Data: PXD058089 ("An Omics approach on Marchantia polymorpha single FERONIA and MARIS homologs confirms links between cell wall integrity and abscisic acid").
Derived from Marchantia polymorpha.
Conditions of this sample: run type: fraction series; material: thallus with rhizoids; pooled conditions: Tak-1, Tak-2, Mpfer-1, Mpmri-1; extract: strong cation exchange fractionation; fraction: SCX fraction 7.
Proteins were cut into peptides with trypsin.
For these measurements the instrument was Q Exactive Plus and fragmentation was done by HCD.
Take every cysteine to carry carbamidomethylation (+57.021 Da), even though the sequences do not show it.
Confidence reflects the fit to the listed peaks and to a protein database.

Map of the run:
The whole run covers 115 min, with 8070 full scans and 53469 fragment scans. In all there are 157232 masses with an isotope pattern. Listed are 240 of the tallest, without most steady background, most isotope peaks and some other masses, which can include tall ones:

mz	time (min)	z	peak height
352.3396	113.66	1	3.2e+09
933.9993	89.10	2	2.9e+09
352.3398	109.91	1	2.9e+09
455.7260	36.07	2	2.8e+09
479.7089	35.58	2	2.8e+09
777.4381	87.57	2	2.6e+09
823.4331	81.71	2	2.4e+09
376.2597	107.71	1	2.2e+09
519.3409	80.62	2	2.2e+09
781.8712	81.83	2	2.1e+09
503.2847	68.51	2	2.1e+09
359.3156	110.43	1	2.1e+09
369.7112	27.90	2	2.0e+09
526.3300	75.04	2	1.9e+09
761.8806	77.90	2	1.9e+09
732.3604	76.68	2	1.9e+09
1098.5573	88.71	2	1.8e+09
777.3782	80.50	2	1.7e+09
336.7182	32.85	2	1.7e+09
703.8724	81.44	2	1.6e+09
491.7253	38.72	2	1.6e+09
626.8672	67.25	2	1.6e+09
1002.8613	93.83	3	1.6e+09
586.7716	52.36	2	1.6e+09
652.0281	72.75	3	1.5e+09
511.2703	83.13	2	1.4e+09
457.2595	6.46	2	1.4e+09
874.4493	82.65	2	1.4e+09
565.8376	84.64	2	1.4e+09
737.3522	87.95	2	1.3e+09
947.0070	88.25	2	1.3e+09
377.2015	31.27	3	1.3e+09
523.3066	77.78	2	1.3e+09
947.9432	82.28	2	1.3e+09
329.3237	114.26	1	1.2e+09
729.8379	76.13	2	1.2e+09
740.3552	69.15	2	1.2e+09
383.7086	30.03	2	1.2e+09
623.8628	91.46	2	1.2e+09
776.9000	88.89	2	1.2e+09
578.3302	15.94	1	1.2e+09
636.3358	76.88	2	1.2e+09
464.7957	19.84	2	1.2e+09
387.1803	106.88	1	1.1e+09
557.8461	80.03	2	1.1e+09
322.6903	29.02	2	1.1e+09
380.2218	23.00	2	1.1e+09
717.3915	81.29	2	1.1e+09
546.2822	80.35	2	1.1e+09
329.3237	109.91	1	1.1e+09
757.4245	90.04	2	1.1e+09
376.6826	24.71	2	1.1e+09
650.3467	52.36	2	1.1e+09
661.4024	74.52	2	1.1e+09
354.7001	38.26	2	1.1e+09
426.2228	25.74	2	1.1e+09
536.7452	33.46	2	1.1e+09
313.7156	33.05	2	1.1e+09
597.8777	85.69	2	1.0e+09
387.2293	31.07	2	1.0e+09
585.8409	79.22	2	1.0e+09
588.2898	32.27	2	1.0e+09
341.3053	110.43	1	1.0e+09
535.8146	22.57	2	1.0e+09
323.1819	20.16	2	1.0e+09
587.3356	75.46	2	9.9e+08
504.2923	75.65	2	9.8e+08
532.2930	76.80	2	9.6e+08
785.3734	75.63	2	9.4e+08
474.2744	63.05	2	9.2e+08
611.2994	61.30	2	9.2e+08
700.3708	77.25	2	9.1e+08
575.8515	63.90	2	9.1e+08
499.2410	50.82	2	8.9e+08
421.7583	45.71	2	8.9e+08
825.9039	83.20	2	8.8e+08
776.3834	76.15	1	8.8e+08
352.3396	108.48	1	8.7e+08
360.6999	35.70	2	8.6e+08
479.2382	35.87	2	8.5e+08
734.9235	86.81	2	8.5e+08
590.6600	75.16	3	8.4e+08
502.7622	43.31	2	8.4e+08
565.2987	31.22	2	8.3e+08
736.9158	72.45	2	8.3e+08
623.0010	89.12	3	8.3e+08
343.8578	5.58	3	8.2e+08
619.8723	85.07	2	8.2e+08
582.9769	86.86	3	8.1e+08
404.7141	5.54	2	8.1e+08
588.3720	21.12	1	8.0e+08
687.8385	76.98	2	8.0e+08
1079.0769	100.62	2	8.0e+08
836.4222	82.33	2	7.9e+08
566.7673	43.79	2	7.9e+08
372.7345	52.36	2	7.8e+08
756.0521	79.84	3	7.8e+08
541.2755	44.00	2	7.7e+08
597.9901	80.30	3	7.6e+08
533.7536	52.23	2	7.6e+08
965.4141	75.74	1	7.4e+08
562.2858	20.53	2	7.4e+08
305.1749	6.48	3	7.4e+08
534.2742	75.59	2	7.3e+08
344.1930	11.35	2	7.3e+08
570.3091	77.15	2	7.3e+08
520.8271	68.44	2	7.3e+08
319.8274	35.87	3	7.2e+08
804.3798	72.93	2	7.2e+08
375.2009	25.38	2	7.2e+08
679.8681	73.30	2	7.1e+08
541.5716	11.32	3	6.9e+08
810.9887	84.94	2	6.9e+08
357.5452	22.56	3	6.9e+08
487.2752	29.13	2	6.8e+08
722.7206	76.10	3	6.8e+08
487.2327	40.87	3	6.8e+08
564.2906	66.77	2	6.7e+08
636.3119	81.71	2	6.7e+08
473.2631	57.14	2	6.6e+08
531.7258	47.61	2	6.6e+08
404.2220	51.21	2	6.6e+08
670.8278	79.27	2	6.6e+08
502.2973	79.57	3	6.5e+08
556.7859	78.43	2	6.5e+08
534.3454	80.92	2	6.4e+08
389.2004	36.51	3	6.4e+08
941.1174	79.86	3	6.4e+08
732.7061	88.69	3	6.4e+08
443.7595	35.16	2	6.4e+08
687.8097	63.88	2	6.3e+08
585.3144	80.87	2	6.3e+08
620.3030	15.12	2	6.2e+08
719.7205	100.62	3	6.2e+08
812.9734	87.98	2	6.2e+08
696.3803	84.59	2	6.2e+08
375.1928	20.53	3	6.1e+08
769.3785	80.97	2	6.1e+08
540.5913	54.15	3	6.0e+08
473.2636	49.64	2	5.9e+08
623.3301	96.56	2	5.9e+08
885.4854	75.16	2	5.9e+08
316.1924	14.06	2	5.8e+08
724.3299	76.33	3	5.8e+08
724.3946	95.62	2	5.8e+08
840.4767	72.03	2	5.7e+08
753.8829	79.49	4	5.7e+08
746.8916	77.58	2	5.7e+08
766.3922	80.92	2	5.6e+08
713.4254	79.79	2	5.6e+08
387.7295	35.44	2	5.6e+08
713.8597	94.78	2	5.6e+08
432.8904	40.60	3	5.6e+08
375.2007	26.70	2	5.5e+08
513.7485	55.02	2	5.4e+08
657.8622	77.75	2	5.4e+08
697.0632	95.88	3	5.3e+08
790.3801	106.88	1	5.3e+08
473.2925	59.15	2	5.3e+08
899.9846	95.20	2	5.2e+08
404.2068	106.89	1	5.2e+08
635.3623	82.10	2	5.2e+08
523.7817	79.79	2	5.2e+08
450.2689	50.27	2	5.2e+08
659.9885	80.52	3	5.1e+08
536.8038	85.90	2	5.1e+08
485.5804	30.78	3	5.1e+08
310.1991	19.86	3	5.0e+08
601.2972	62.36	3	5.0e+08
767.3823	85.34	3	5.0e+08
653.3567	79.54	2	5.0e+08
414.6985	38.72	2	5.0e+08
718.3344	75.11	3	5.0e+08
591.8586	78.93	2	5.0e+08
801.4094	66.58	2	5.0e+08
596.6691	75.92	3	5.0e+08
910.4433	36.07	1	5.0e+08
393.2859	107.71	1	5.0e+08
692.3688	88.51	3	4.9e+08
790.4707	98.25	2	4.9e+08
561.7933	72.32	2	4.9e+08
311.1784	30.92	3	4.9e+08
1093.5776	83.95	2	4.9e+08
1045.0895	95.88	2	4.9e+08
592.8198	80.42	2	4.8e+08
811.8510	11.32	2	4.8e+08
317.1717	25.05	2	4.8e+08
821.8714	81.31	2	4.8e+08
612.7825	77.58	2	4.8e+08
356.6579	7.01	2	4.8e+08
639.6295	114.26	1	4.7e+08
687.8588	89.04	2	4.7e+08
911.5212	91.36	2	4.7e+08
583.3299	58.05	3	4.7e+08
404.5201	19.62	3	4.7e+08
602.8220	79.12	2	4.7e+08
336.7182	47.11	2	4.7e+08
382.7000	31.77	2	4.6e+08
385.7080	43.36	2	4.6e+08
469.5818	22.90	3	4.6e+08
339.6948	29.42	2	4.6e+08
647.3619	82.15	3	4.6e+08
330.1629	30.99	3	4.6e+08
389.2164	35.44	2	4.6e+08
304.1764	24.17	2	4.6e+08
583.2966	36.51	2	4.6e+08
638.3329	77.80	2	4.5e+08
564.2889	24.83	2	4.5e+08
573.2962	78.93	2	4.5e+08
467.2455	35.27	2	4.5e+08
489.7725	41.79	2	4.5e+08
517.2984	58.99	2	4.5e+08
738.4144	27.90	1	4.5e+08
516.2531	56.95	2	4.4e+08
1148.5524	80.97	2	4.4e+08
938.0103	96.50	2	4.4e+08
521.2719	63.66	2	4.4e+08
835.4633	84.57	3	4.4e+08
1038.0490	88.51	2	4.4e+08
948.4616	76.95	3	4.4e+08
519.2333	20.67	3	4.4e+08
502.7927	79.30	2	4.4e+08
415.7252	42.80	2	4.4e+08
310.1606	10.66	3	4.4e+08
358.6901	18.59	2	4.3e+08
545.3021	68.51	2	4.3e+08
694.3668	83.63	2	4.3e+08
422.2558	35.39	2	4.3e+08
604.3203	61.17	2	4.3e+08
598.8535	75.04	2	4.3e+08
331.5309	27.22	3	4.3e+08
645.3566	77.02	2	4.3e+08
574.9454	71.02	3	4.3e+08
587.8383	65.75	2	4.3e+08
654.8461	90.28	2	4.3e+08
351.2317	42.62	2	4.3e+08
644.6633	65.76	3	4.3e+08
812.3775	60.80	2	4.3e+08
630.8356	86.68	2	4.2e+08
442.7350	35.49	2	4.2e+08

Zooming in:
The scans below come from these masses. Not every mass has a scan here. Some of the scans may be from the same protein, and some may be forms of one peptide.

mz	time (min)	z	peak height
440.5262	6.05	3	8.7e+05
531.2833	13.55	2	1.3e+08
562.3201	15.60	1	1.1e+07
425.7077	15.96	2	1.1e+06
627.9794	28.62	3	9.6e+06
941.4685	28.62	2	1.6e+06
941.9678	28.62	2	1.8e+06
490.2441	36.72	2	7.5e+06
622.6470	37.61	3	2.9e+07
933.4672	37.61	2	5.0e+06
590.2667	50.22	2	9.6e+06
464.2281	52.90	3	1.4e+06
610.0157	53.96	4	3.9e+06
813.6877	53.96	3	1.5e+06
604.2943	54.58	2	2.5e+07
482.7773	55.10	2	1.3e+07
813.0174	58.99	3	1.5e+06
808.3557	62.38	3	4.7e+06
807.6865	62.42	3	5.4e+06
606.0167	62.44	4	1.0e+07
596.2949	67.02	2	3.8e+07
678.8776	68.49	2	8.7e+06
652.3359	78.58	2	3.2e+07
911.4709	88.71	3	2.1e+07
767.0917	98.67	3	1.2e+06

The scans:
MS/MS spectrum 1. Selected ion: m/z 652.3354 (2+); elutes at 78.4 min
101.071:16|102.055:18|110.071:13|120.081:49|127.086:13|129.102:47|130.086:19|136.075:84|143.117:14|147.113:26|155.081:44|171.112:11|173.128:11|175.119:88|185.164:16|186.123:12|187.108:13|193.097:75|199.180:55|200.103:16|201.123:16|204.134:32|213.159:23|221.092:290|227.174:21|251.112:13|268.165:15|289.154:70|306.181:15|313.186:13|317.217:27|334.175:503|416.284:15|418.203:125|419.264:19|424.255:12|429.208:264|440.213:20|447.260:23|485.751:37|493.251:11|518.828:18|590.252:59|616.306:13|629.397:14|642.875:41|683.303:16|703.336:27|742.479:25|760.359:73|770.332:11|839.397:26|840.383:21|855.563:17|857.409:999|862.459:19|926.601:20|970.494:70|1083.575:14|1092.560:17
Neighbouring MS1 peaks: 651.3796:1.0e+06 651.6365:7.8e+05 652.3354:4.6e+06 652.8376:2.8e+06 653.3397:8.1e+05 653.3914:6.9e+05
Peaks accounted for: 127.086 int PG-CO, 136.075 immonium Y, 143.117 int GL-CO, 155.081 int PG, 171.112 int GL, 175.119 y1, 193.097 a2, 199.180 int II-CO, 221.092 b2, 227.174 int II, 268.165 int IPG, 306.181 a3, 334.175 b3, 418.203 y4, 419.264 a4, 429.208 y9^2, 440.213 int PGLGD, 447.260 b4, 485.751 y10^2, 590.252 y6, 703.336 y7, 760.359 y8, 839.397 y9-H2O, 840.383 y9-NH3, 857.409 y9, 970.494 y10, 1083.575 y11
Call: GYIIPGLGDAGDR
Estimated probability: 99%
From: uracil phosphoribosyltransferase (Mp_6g03290, A0AAF6BN35)

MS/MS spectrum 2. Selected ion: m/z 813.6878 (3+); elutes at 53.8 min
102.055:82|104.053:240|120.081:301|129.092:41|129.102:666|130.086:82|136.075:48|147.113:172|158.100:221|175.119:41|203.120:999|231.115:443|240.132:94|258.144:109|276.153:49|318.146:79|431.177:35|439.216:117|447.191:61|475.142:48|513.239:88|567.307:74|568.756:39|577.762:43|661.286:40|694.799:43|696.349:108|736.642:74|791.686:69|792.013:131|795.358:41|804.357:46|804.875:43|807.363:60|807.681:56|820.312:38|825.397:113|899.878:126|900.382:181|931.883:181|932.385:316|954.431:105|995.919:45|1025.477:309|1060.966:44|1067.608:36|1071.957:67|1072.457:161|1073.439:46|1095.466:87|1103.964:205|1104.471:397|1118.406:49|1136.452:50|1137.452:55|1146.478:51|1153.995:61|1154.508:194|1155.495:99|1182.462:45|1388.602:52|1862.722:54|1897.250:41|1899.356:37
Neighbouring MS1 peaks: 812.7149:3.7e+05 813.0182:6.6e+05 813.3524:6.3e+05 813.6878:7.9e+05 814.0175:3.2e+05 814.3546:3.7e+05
Peaks accounted for: 102.055 immonium E, 104.053 immonium M, 120.081 immonium F, 129.102 y1-H2O, 130.086 y1-NH3, 136.075 immonium Y, 147.113 y1, 203.120 a2, 231.115 b2, 258.144 y2-H2O, 276.153 y2, 318.146 b3, 439.216 y3, 447.191 b4, 475.142 int PM[+15.9949]DD, 513.239 y8^2, 567.307 y4, 568.756 y9-H2O^2, 577.762 y9^2, 694.799 y11^2, 696.349 y5, 791.686 p-CH4SO^3, 825.397 y6, 899.878 y15-CH4SO^2, 900.382 y15-CH4SO^2 M+1, 931.883 y15^2, 932.385 y15^2 M+1, 954.431 y7, 995.919 y16^2, 1025.477 y8, 1071.957 y18-CH4SO^2, 1072.457 b18-H2O^2, 1095.466 y18-NH3^2, 1103.964 y18^2, 1104.471 y18^2 M+1, 1136.452 b10, 1137.452 b19-NH3^2, 1154.508 y9, 1388.602 y11, 1862.722 y15
Call: MVSEKPM[+15.9949]DDSFEAEEEKYEK picked at isotope +2
Estimated probability: 95%
From: Uncharacterized protein (AXG93_793s1010, A0A176W265)

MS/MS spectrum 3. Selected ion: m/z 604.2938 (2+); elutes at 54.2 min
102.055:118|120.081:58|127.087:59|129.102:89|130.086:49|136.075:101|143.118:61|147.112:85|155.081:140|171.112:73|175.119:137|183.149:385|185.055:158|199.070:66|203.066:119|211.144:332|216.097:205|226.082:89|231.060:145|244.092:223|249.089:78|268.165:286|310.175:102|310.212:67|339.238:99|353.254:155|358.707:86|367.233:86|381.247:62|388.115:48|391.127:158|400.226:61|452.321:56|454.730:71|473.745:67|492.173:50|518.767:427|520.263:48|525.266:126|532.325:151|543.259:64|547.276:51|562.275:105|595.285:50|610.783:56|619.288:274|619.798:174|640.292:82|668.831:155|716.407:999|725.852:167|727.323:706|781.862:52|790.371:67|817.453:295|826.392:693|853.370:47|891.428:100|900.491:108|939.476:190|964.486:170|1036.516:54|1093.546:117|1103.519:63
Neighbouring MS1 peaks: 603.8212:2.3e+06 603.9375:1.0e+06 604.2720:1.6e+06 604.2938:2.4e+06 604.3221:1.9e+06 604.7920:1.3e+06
Peaks accounted for: 102.055 immonium E, 120.081 immonium F, 175.119 y1, 216.097 a2, 226.082 b2-H2O, 244.092 b2, 358.707 y6^2, 391.127 b3, 400.226 y7-H2O^2, 473.745 y8-H2O^2, 492.173 b4, 532.325 y4, 595.285 p-H2O^2, 716.407 y6, 817.453 y7, 900.491 y8-CH4SO, 964.486 y8
Call: NEM[+15.9949]TPSPLFR
Estimated probability: 99%
From: uracil phosphoribosyltransferase (Mp_6g03290, A0AAF6BN35)

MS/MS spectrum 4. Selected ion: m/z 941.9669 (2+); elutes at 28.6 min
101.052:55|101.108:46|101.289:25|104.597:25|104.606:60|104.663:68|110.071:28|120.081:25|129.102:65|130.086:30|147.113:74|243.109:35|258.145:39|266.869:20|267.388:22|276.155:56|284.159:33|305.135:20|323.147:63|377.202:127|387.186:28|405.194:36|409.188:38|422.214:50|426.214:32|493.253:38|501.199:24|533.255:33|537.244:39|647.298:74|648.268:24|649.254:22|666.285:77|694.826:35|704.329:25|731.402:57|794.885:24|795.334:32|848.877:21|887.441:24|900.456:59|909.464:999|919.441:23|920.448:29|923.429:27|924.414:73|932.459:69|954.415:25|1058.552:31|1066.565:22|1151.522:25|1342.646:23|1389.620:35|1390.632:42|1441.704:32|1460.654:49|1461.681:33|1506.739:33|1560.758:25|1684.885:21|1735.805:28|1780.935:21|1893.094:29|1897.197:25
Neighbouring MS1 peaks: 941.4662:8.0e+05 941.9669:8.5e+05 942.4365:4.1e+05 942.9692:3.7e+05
Peaks accounted for: 101.108 immonium K, 129.102 y1-H2O, 130.086 y1-NH3, 147.113 y1, 258.145 y2-H2O, 276.155 y2, 284.159 b3-H2O, 377.202 y3, 694.826 b14-H2O^2, 731.402 b7, 794.885 b16-H2O^2, 909.464 p-CH4SO^2, 932.459 p-H2O^2, 1058.552 b10, 1151.522 y11, 1389.620 b14-NH3, 1390.632 b14-NH3 M+1, 1735.805 b17
Call: LSTATTRPTEGGSM[+15.9949]VTEK picked at isotope +1
Estimated probability: 90%
From: Uncharacterized protein (AXG93_793s1010, A0A176W265)

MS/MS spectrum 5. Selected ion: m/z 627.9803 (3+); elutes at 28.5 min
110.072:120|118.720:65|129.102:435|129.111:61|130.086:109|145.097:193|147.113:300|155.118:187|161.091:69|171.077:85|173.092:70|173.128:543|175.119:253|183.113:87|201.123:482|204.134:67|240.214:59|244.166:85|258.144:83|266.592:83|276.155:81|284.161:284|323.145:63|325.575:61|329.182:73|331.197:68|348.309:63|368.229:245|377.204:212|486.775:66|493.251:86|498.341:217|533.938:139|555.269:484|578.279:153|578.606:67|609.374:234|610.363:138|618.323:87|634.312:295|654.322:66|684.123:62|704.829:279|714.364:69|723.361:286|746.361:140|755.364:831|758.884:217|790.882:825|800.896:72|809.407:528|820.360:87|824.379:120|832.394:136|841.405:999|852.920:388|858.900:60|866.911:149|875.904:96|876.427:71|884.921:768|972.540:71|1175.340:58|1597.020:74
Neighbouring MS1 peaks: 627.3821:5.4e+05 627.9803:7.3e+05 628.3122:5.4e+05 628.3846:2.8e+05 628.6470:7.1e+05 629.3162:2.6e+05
Peaks accounted for: 129.102 y1-H2O, 130.086 y1-NH3, 145.097 int TA-CO, 147.113 y1, 173.092 int TA, 173.128 a2, 183.113 b2-H2O, 201.123 b2, 258.144 y2-H2O, 276.155 y2, 284.161 b3-H2O, 377.204 y3, 578.279 b12-NH3^2, 654.322 y12^2, 723.361 y14-CH4SO^2, 746.361 y14-H2O^2, 755.364 y14^2, 758.884 y15-CH4SO^2, 790.882 y15^2, 809.407 y16-CH4SO^2, 824.379 y8, 832.394 y16-H2O^2, 841.405 y16^2, 852.920 y17-CH4SO^2, 884.921 y17^2
Call: LSTATTRPTEGGSM[+15.9949]VTEK
Estimated probability: 99%
From: Uncharacterized protein (AXG93_793s1010, A0A176W265)

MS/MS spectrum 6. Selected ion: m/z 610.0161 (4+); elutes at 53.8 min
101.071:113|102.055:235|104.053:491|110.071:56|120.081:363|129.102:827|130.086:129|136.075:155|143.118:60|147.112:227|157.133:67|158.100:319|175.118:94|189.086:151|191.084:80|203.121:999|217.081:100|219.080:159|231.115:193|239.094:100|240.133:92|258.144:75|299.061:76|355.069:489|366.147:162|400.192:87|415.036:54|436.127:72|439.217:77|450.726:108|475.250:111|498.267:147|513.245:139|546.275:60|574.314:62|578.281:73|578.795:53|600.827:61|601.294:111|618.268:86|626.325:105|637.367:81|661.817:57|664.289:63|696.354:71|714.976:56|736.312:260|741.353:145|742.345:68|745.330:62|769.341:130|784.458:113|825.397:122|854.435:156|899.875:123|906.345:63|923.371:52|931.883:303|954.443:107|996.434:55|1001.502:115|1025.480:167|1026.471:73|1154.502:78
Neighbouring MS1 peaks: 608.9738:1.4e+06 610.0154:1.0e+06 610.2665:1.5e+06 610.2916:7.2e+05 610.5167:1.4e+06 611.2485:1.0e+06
Peaks accounted for: 102.055 immonium E, 104.053 immonium M, 120.081 immonium F, 129.102 y1-H2O, 130.086 y1-NH3, 136.075 immonium Y, 147.112 y1, 189.086 int SE-CO, 203.121 a2, 217.081 int SE, 231.115 b2, 258.144 y2-H2O, 439.217 y3, 513.245 y8^2, 664.289 y16^3, 696.354 y5, 736.312 y18^3, 769.341 y19^3, 825.397 y6, 923.371 y15-NH3^2, 931.883 y15^2, 954.443 y7, 1025.480 y8
Call: MVSEKPM[+15.9949]DDSFEAEEEKYEK
Estimated probability: 99%
From: Uncharacterized protein (AXG93_793s1010, A0A176W265)

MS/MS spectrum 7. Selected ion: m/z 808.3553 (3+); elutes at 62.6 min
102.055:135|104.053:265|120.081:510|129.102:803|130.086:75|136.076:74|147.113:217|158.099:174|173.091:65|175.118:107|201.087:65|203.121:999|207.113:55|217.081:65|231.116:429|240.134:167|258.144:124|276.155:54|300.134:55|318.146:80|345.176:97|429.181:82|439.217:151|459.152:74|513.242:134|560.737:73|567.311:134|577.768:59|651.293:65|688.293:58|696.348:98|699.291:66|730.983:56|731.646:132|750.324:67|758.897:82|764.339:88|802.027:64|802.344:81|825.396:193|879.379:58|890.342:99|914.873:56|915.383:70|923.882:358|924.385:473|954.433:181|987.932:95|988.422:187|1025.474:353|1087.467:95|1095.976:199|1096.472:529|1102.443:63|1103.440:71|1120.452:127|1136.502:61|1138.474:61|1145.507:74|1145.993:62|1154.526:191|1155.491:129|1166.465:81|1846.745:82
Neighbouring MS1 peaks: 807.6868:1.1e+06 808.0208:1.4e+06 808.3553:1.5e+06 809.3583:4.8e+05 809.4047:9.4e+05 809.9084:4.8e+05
Peaks accounted for: 102.055 immonium E, 104.053 immonium M, 120.081 immonium F, 129.102 y1-H2O, 130.086 y1-NH3, 136.076 immonium Y, 147.113 y1, 173.091 int EA-CO, 201.087 int EA, 203.121 a2, 217.081 int SE, 231.116 b2, 258.144 y2-H2O, 276.155 y2, 300.134 b3-H2O, 318.146 b3, 345.176 int SEK, 429.181 b4-H2O, 439.217 y3, 459.152 int PMDD, 513.242 y8^2, 560.737 b10^2, 567.311 y4, 577.768 y9^2, 651.293 y10^2, 696.348 y5, 730.983 y18^3, 802.027 p-NH3^3, 825.396 y6, 914.873 y15-H2O^2, 915.383 y15-NH3^2, 923.882 y15^2, 924.385 y15^2 M+1, 954.433 y7, 987.932 y16^2, 1025.474 y8, 1087.467 y18-NH3^2, 1095.976 y18^2, 1096.472 y18^2 M+1, 1102.443 b10-H2O, 1103.440 b10-NH3, 1120.452 b10, 1136.502 y9-H2O, 1145.507 y19^2, 1154.526 y9, 1846.745 y15
Call: MVSEKPMDDSFEAEEEKYEK picked at isotope +2
Estimated probability: 99%
From: Uncharacterized protein (AXG93_793s1010, A0A176W265)

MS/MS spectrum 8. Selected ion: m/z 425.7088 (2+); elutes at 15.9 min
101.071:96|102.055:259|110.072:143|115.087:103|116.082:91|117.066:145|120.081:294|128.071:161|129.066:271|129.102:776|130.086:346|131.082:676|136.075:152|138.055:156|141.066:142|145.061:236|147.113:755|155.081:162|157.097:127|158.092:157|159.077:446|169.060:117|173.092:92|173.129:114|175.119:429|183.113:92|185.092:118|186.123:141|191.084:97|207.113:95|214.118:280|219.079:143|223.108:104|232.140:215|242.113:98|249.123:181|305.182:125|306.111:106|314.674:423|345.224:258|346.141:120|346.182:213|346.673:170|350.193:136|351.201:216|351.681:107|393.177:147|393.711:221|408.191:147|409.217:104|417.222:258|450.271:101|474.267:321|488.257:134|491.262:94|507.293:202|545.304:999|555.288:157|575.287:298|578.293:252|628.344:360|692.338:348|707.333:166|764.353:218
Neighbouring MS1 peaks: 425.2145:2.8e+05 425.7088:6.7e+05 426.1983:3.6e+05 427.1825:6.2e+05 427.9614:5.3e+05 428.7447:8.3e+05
Peaks accounted for: 102.055 immonium E, 131.082 a2, 141.066 b2-H2O, 158.092 y1-NH3, 159.077 b2, 175.119 y1, 232.140 y2, 242.113 b3-CH4SO, 306.111 b3, 314.674 y6-CH4SO^2, 345.224 y3, 346.673 y6^2, 393.711 p-CH4SO^2, 474.267 y4, 545.304 y5, 628.344 y6-CH4SO, 692.338 y6
Call: SAM[+15.9949]AELGR
Estimated probability: 99%
From: uracil phosphoribosyltransferase (Mp_6g03290, A0AAF6BN35)
Probably co-isolated: SGESWSAK/2 at m/z 426.20, with 145.061 b2, 147.113 y1, 305.182 y3, 491.262 y4, 578.293 y5, 707.333 y6, 764.353 y7

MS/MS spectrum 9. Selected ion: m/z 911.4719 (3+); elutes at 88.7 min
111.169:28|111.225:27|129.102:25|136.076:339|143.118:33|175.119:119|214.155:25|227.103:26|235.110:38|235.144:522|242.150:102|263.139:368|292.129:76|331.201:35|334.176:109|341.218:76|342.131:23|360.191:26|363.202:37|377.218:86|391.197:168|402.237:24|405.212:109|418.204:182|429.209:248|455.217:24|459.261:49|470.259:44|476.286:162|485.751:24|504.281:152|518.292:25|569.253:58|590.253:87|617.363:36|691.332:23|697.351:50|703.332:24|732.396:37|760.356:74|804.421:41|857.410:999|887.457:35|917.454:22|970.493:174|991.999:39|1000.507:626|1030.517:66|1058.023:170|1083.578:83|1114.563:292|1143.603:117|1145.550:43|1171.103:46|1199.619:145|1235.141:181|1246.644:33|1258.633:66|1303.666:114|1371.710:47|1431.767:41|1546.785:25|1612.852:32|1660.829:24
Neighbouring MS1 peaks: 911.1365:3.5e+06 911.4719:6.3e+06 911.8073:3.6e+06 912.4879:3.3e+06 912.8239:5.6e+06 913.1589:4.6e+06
Peaks accounted for: 136.076 immonium Y, 175.119 y1, 227.103 int PE, 235.144 a2, 242.150 int AGI, 263.139 b2, 292.129 int YAG, 334.176 b3, 342.131 int DPE, 363.202 a4, 391.197 b4, 405.212 int YAGI, 418.204 y4, 429.209 y9^2, 476.286 a5, 485.751 y10^2, 504.281 b5, 569.253 int PELND, 590.253 y6, 617.363 b6, 697.351 int PELNDK, 703.332 y7, 732.396 b7, 760.356 y8, 857.410 y9, 887.457 y17^2, 970.493 y10, 991.999 y19-NH3^2, 1000.507 y19^2, 1058.023 y20^2, 1083.578 y11, 1114.563 y21^2, 1171.103 y22^2, 1199.619 y23^2, 1235.141 y24^2, 1246.644 y12, 1303.666 y13, 1431.767 y14, 1546.785 y15, 1660.829 y16
Call: VYAGIIDPELNDKGYIIPGLGDAGDR picked at isotope +1
Estimated probability: 99%
From: uracil phosphoribosyltransferase (Mp_6g03290, A0AAF6BN35)

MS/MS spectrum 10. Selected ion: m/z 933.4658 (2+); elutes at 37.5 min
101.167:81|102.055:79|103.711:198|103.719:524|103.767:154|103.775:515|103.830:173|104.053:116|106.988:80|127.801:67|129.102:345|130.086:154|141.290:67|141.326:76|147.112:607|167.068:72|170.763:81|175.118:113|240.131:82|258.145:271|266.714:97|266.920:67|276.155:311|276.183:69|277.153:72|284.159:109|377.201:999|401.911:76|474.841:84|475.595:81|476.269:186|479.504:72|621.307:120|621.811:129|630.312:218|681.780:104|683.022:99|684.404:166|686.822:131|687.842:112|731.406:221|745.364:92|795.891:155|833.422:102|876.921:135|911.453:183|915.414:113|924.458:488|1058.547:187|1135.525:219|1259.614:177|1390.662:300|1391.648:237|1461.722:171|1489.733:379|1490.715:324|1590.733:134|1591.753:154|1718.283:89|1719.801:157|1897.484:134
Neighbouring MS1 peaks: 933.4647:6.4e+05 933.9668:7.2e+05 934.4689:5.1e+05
Against scan 5, this peptide measures about 16.00 Da lighter. Shared peaks include that scan's y1, y2 and y3. Moved by the same mass, divided by the ion's charge: that scan's y17^2 to 876.921.
Peaks accounted for: 102.055 immonium E, 104.053 immonium M, 129.102 y1-H2O, 130.086 y1-NH3, 147.112 y1, 258.145 y2-H2O, 276.155 y2, 284.159 b3-H2O, 377.201 y3, 476.269 y4, 621.307 b13-H2O^2, 621.811 b13-H2O^2 M+1, 630.312 b13^2, 686.822 b14-H2O^2, 687.842 y13-H2O^2, 731.406 b7, 745.364 b15^2, 795.891 b16^2, 876.921 y17^2, 924.458 p-H2O^2, 1058.547 b10, 1135.525 y11, 1259.614 b13, 1390.662 b14, 1461.722 a15, 1489.733 b15, 1719.801 b17
Call: LSTATTRPTEGGSMVTEK
Estimated probability: 99%
From: Uncharacterized protein (AXG93_793s1010, A0A176W265)

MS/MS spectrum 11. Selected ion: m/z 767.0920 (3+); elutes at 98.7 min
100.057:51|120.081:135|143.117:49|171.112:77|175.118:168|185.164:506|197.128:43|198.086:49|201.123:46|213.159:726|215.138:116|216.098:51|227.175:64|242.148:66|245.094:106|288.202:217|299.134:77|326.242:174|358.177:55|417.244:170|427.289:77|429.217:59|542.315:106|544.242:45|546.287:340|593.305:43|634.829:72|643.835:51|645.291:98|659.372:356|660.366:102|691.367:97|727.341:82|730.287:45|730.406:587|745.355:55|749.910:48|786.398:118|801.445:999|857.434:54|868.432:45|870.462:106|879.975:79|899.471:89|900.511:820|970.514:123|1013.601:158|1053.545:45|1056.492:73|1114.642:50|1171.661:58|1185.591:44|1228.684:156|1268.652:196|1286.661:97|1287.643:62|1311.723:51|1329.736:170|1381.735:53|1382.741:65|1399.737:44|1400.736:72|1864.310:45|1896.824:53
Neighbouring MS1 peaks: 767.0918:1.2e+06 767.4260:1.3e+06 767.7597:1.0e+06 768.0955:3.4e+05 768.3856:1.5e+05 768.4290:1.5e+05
Peaks accounted for: 143.117 int VA-CO, 171.112 int VA, 175.118 y1, 185.164 a2, 197.128 int IT-H2O, 198.086 int TGG-H2O, 213.159 b2, 215.138 int IT, 216.098 int TGG, 227.175 int LI, 242.148 int VAA, 245.094 int PM[+15.9949], 288.202 y2, 326.242 b3, 358.177 int PM[+15.9949]L, 417.244 y3, 427.289 b4, 429.217 int PM[+15.9949]LA, 542.315 b5, 546.287 y4, 659.372 y5, 730.406 y6, 786.398 b7, 801.445 y7, 870.462 y17-H2O^2, 900.511 y8, 970.514 b9, 1013.601 y9, 1114.642 y10, 1171.661 y11, 1228.684 y12, 1268.652 b13-H2O, 1286.661 b13, 1311.723 y13-H2O, 1329.736 y13, 1381.735 b14-H2O, 1382.741 y14-H2O, 1399.737 b14, 1400.736 b14 M+1
Call: VLITDPM[+15.9949]LATGGTIVAALEELR
Estimated probability: 99%
From: uracil phosphoribosyltransferase (Mp_6g03290, A0AAF6BN35)

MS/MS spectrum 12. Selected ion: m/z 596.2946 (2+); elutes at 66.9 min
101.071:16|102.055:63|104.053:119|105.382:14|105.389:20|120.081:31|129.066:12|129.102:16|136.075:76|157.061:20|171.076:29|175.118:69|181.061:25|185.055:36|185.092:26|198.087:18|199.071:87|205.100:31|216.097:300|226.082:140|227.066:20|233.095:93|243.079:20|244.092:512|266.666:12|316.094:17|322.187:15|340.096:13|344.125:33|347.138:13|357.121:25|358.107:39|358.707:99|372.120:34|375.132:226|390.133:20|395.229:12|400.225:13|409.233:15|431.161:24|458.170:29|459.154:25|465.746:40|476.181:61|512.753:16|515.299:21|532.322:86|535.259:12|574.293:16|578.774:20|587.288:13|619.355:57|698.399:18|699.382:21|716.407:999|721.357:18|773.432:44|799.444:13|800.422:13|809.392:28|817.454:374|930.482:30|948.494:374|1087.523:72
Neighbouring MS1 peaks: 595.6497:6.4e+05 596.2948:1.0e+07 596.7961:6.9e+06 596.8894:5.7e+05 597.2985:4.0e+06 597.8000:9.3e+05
Relative to scan 3, this peptide measures about 16.00 Da lighter. Recurring here: scan 3's b2, y1, y4, y6, y6^2 and y7. Moved by the same mass: scan 3's b3 to 375.132, b4 to 476.181, y8 to 948.494.
Peaks accounted for: 102.055 immonium E, 104.053 immonium M, 120.081 immonium F, 175.118 y1, 185.092 int PS, 205.100 int MT-CO, 216.097 a2, 226.082 b2-H2O, 227.066 b2-NH3, 233.095 int MT, 244.092 b2, 322.187 y2, 347.138 a3, 357.121 b3-H2O, 358.107 b3-NH3, 358.707 y6^2, 375.132 b3, 395.229 int PSPL, 400.225 y7-H2O^2, 409.233 y7^2, 458.170 b4-H2O, 459.154 b4-NH3, 465.746 y8-H2O^2, 476.181 b4, 515.299 y4-NH3, 532.322 y4, 587.288 p-H2O^2, 619.355 y5, 698.399 y6-H2O, 699.382 y6-NH3, 716.407 y6, 799.444 y7-H2O, 800.422 y7-NH3, 817.454 y7, 930.482 y8-H2O, 948.494 y8
Call: NEMTPSPLFR
Estimated probability: 99%
From: uracil phosphoribosyltransferase (Mp_6g03290, A0AAF6BN35)

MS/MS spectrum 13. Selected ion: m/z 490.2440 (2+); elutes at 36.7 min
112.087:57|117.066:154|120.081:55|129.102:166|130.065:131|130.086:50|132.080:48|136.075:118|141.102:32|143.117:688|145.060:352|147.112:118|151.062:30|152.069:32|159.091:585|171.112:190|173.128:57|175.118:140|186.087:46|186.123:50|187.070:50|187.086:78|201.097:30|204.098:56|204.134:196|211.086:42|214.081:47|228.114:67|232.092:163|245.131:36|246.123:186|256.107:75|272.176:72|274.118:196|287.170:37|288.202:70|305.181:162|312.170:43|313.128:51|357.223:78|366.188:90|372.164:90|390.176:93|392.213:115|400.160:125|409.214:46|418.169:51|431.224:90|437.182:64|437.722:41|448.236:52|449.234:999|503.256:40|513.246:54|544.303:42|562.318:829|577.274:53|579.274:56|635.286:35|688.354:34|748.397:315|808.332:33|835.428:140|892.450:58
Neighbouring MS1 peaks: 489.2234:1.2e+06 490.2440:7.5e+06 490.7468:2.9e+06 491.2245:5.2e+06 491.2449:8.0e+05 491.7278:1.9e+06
Peaks accounted for: -
Call: not identified

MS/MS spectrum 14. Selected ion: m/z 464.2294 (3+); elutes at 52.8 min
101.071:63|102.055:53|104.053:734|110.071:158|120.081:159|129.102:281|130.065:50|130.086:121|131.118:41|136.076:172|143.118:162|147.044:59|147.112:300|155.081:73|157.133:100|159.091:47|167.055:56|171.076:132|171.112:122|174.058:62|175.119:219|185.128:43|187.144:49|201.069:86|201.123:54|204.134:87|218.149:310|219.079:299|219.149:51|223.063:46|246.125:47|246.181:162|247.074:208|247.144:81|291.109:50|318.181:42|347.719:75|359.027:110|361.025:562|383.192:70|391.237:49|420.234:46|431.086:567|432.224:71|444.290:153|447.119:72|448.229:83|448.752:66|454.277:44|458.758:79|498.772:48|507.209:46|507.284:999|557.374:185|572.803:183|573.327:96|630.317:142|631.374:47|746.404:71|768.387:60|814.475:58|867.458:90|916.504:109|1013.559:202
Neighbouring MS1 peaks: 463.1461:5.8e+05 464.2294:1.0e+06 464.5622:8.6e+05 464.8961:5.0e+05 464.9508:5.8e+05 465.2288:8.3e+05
Peaks accounted for: 101.071 immonium Q, 102.055 immonium E, 104.053 immonium M, 129.102 y1-H2O, 130.086 y1-NH3, 143.118 int GL-CO, 147.112 y1, 155.081 int PG, 171.112 int GL, 219.079 a2, 246.181 y2, 247.074 b2, 383.192 int PGLD, 458.758 y8^2, 498.772 y9-NH3^2, 507.284 y9^2, 572.803 y10^2, 630.317 y11^2, 631.374 y5, 746.404 y6, 916.504 y8, 1013.559 y9
Call: MDMPGLDKQEVK
Estimated probability: 99%
From: SHSP domain-containing protein (AXG93_1467s1210, A0A176WKD6)

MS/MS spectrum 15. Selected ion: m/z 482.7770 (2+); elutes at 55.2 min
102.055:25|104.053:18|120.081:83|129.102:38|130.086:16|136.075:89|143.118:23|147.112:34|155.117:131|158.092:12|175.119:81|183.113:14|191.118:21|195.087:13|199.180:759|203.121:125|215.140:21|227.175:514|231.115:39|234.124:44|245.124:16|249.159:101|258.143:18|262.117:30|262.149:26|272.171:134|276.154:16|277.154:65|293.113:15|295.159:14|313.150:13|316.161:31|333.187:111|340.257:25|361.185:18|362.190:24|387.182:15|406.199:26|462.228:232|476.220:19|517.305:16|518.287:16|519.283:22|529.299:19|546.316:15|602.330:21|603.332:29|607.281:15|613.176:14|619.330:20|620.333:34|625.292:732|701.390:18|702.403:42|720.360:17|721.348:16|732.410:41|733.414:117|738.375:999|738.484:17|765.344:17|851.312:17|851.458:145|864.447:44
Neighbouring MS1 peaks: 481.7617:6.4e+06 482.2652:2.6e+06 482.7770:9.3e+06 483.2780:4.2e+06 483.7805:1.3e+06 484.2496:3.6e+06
Peaks accounted for: 102.055 immonium E, 136.075 immonium Y, 158.092 y1-NH3, 175.119 y1, 199.180 a2, 227.175 b2, 245.124 y2-NH3, 249.159 int IY-CO, 262.149 y2, 277.154 int IY, 293.113 int YE, 313.150 y5^2, 316.161 y3-NH3, 333.187 y3, 340.257 b3, 406.199 int IYE, 462.228 y4, 607.281 y5-H2O, 625.292 y5, 720.360 y6-H2O, 721.348 y6-NH3, 738.375 y6, 851.458 y7
Call: LLIYEASR
Estimated probability: 99%
From: uracil phosphoribosyltransferase (Mp_6g03290, A0AAF6BN35)

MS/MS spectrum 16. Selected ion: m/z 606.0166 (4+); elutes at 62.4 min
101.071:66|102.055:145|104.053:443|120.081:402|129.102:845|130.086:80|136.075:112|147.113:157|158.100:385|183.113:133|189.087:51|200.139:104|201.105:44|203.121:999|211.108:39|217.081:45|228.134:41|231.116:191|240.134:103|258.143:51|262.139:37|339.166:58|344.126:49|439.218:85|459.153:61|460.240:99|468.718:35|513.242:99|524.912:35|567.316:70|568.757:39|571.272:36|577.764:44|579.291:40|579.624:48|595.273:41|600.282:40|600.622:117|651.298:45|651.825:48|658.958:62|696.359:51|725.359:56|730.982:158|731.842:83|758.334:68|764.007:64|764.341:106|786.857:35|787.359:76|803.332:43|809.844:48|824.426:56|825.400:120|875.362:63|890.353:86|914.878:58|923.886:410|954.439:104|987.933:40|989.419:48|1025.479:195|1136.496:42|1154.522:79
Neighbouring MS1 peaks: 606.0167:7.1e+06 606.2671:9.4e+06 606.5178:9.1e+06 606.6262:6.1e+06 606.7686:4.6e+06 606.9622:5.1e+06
Compared with scan 6, the neutral mass is about 16.00 Da lighter. Recurring here: scan 6's b2, y1, y3, y5, y6, y7, y8 and y8^2. Shifted by that mass, divided by the ion's charge: scan 6's y15^2 to 923.886, y16^3 to 658.958, y18^3 to 730.982, y19^3 to 764.007.
Peaks accounted for: 102.055 immonium E, 104.053 immonium M, 120.081 immonium F, 129.102 y1-H2O, 130.086 y1-NH3, 136.075 immonium Y, 147.113 y1, 189.087 int SE-CO, 203.121 a2, 211.108 y3-H2O^2, 217.081 int SE, 231.116 b2, 258.143 y2-H2O, 344.126 int PMD, 439.218 y3, 459.153 int PMDD, 468.718 y7-H2O^2, 513.242 y8^2, 567.316 y4, 568.757 y9-H2O^2, 577.764 y9^2, 651.298 y10^2, 658.958 y16^3, 696.359 y5, 730.982 y18^3, 764.007 y19^3, 764.341 y19^3 M+1, 809.844 y13^2, 825.400 y6, 875.362 y14^2, 914.878 y15-H2O^2, 923.886 y15^2, 954.439 y7, 987.933 y16^2, 1025.479 y8, 1136.496 y9-H2O, 1154.522 y9
Call: MVSEKPMDDSFEAEEEKYEK
Estimated probability: 99%
From: Uncharacterized protein (AXG93_793s1010, A0A176W265)

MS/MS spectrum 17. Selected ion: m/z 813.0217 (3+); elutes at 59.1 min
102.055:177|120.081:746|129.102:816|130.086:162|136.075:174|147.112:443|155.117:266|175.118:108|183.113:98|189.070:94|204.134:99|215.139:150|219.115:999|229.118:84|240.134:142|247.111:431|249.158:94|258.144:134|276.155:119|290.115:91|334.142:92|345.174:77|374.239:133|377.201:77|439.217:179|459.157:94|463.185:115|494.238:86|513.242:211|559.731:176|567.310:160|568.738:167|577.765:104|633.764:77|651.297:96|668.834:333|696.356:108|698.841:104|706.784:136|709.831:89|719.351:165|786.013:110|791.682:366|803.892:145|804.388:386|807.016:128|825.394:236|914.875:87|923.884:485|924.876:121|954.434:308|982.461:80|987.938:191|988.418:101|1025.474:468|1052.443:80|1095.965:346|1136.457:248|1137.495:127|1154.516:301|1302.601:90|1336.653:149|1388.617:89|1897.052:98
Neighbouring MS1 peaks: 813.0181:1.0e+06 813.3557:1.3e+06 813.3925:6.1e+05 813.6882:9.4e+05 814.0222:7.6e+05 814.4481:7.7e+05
The same neutral mass as scan 6, in a different charge state, but 5 min later. A modification may sit on another residue here, which would move the fragments between the two sites. Recurring here: that scan's y1, y3, y5, y6, y7, y8 and y8^2.
Peaks accounted for: 102.055 immonium E, 120.081 immonium F, 129.102 y1-H2O, 130.086 y1-NH3, 136.075 immonium Y, 147.112 y1, 183.113 b2-CH4SO, 219.115 a2, 247.111 b2, 258.144 y2-H2O, 276.155 y2, 334.142 b3, 345.174 int SEK, 439.217 y3, 463.185 b4, 513.242 y8^2, 559.731 b10-H2O^2, 567.310 y4, 568.738 b10^2, 577.765 y9^2, 651.297 y10^2, 696.356 y5, 706.784 b12^2, 791.682 p-CH4SO^3, 807.016 p-H2O^3, 825.394 y6, 914.875 y15-H2O^2, 923.884 y15^2, 954.434 y7, 987.938 y16^2, 1025.474 y8, 1095.965 y18^2, 1136.457 b10, 1137.495 y9-NH3, 1154.516 y9, 1388.617 y11
Call: M[+15.9949]VSEKPMDDSFEAEEEKYEK
Estimated probability: 99%
From: Uncharacterized protein (AXG93_793s1010, A0A176W265)

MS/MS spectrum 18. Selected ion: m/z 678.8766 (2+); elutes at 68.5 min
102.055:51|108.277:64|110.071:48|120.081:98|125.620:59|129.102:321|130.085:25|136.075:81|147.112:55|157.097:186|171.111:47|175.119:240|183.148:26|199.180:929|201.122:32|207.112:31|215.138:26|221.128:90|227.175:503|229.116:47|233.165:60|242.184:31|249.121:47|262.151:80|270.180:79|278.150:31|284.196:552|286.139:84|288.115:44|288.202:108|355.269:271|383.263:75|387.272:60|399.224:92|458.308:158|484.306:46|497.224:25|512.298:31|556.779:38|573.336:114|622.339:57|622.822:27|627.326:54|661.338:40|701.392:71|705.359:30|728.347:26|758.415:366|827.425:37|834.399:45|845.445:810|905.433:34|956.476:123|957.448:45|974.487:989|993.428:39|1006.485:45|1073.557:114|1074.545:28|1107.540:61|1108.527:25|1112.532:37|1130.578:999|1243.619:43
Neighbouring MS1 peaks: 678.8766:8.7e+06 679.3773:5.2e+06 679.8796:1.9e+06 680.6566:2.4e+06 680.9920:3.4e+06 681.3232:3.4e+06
Peaks accounted for: 102.055 immonium E, 129.102 int GV-CO, 157.097 int GV, 171.111 int LG, 175.119 y1, 199.180 a2, 201.122 int VE-CO, 227.175 b2, 229.116 int VE, 270.180 int LGV, 284.196 b3, 286.139 int GVE, 288.202 y2, 355.269 a4, 383.263 b4, 387.272 y3, 399.224 int LGVE, 458.308 y4, 573.336 y5, 622.339 y12^2, 701.392 y6, 758.415 y7, 845.445 y8, 956.476 y9-H2O, 974.487 y9, 1073.557 y10, 1130.578 y11
Call: LLGVESGQDAVIR
Estimated probability: 99%
From: Desiccation-related protein PCC13-62 (AXG93_1163s1090, A0A176VW89)

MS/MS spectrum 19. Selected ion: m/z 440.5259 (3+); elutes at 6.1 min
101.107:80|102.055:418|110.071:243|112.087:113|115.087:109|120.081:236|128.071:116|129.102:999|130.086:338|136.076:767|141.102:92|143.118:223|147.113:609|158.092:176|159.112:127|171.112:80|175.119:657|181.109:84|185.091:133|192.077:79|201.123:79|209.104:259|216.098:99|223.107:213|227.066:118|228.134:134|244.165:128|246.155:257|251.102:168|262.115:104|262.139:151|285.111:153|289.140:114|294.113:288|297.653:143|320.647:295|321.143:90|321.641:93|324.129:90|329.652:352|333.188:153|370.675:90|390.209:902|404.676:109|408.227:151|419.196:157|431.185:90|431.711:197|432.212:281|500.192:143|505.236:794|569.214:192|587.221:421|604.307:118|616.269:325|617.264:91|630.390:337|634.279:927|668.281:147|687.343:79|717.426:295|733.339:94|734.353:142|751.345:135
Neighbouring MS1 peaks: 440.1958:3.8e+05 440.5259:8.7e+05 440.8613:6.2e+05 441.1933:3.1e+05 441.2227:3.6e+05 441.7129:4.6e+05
Peaks accounted for: 102.055 immonium E, 110.071 immonium H, 112.087 immonium R-NH3, 158.092 y1-NH3, 175.119 y1, 185.091 b2-CH4SO, 216.098 int GSA, 246.155 y2, 285.111 b5-H2O^2, 294.113 b5^2, 333.188 y3, 390.209 y4, 419.196 p-CH4SO^3, 500.192 b4, 505.236 y5, 569.214 b5-H2O, 587.221 b5, 616.269 y6-H2O, 634.279 y6, 668.281 b6-H2O
Call: M[+15.9949]THNSVEDGSAR
Estimated probability: 99%
From: Dipeptidylpeptidase IV N-terminal domain-containing protein (AXG93_3217s1890, A0A176VXU5)

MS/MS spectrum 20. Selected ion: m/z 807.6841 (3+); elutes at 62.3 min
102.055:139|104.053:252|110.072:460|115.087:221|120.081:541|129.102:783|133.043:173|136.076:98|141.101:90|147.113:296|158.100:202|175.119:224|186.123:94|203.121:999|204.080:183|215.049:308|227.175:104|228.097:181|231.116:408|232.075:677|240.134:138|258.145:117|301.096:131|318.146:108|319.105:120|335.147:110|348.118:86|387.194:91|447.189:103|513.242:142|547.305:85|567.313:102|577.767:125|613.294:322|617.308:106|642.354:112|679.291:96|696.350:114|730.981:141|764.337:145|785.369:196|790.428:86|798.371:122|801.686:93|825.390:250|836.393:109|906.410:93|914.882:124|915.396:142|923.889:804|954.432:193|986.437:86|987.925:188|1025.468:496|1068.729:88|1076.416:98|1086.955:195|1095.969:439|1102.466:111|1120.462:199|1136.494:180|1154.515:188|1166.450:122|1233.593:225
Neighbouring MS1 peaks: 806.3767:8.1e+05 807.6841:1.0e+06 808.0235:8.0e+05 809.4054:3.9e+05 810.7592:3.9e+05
The same neutral mass as scan 16, at another charge and at about the same time. Recurring here: that scan's y7, y8, y8^2, y9, y9^2, y15^2, y16^2 and y18^3.
Peaks accounted for: 102.055 immonium E, 104.053 immonium M, 120.081 immonium F, 129.102 y1-H2O, 136.076 immonium Y, 147.113 y1, 203.121 a2, 231.116 b2, 258.145 y2-H2O, 318.146 b3, 447.189 b4, 513.242 y8^2, 567.313 y4, 577.767 y9^2, 696.350 y5, 730.981 y18^3, 785.369 b7-H2O, 801.686 p-H2O^3, 825.390 y6, 914.882 y15-H2O^2, 923.889 y15^2, 954.432 y7, 987.925 y16^2, 1025.468 y8, 1086.955 y18-H2O^2, 1095.969 y18^2, 1102.466 b10-H2O, 1120.462 b10, 1136.494 y9-H2O, 1154.515 y9
Call: MVSEKPMDDSFEAEEEKYEK
Estimated probability: 99%
From: Uncharacterized protein (AXG93_793s1010, A0A176W265)

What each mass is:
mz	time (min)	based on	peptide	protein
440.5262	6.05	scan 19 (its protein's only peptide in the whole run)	M[+15.9949]THNSVEDGSAR	Dipeptidylpeptidase IV N-terminal domain-containing protein (A0A176VXU5) (rests on one peptide)
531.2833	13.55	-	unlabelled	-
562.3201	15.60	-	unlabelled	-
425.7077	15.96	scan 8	SAM[+15.9949]AELGR	uracil phosphoribosyltransferase (A0AAF6BN35)
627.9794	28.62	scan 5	LSTATTRPTEGGSM[+15.9949]VTEK	Uncharacterized protein (A0A176W265)
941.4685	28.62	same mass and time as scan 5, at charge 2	LSTATTRPTEGGSM[+15.9949]VTEK	Uncharacterized protein (A0A176W265)
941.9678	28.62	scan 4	LSTATTRPTEGGSM[+15.9949]VTEK picked at isotope +1	Uncharacterized protein (A0A176W265)
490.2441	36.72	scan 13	unlabelled	-
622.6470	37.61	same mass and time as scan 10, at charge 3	LSTATTRPTEGGSMVTEK	Uncharacterized protein (A0A176W265)
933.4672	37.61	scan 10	LSTATTRPTEGGSMVTEK	Uncharacterized protein (A0A176W265)
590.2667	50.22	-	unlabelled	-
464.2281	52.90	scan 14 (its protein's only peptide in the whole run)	MDMPGLDKQEVK	SHSP domain-containing protein (A0A176WKD6) (rests on one peptide)
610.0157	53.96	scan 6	MVSEKPM[+15.9949]DDSFEAEEEKYEK	Uncharacterized protein (A0A176W265)
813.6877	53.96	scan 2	MVSEKPM[+15.9949]DDSFEAEEEKYEK picked at isotope +2	Uncharacterized protein (A0A176W265)
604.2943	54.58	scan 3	NEM[+15.9949]TPSPLFR	uracil phosphoribosyltransferase (A0AAF6BN35)
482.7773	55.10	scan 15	LLIYEASR	uracil phosphoribosyltransferase (A0AAF6BN35)
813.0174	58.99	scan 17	M[+15.9949]VSEKPMDDSFEAEEEKYEK	Uncharacterized protein (A0A176W265)
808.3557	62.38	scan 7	MVSEKPMDDSFEAEEEKYEK picked at isotope +2	Uncharacterized protein (A0A176W265)
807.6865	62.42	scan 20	MVSEKPMDDSFEAEEEKYEK	Uncharacterized protein (A0A176W265)
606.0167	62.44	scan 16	MVSEKPMDDSFEAEEEKYEK	Uncharacterized protein (A0A176W265)
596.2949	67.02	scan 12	NEMTPSPLFR	uracil phosphoribosyltransferase (A0AAF6BN35)
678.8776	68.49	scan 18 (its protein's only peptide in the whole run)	LLGVESGQDAVIR	Desiccation-related protein PCC13-62 (A0A176VW89) (rests on one peptide)
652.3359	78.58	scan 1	GYIIPGLGDAGDR	uracil phosphoribosyltransferase (A0AAF6BN35)
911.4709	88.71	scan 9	VYAGIIDPELNDKGYIIPGLGDAGDR picked at isotope +1	uracil phosphoribosyltransferase (A0AAF6BN35)
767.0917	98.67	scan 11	VLITDPM[+15.9949]LATGGTIVAALEELR	uracil phosphoribosyltransferase (A0AAF6BN35)

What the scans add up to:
- Scans 1, 3, 8, 9, 11, 12 and 15: 6 peptides of uracil phosphoribosyltransferase (Mp_6g03290, A0AAF6BN35). These scans cover residues 108-133, 217-238 and 271-296 of its 300 residues.
- Scans 2, 4, 5, 6, 7, 10, 16, 17 and 20: 2 peptides of Uncharacterized protein (AXG93_793s1010, A0A176W265). These scans cover residues 58-95 of its 237 residues.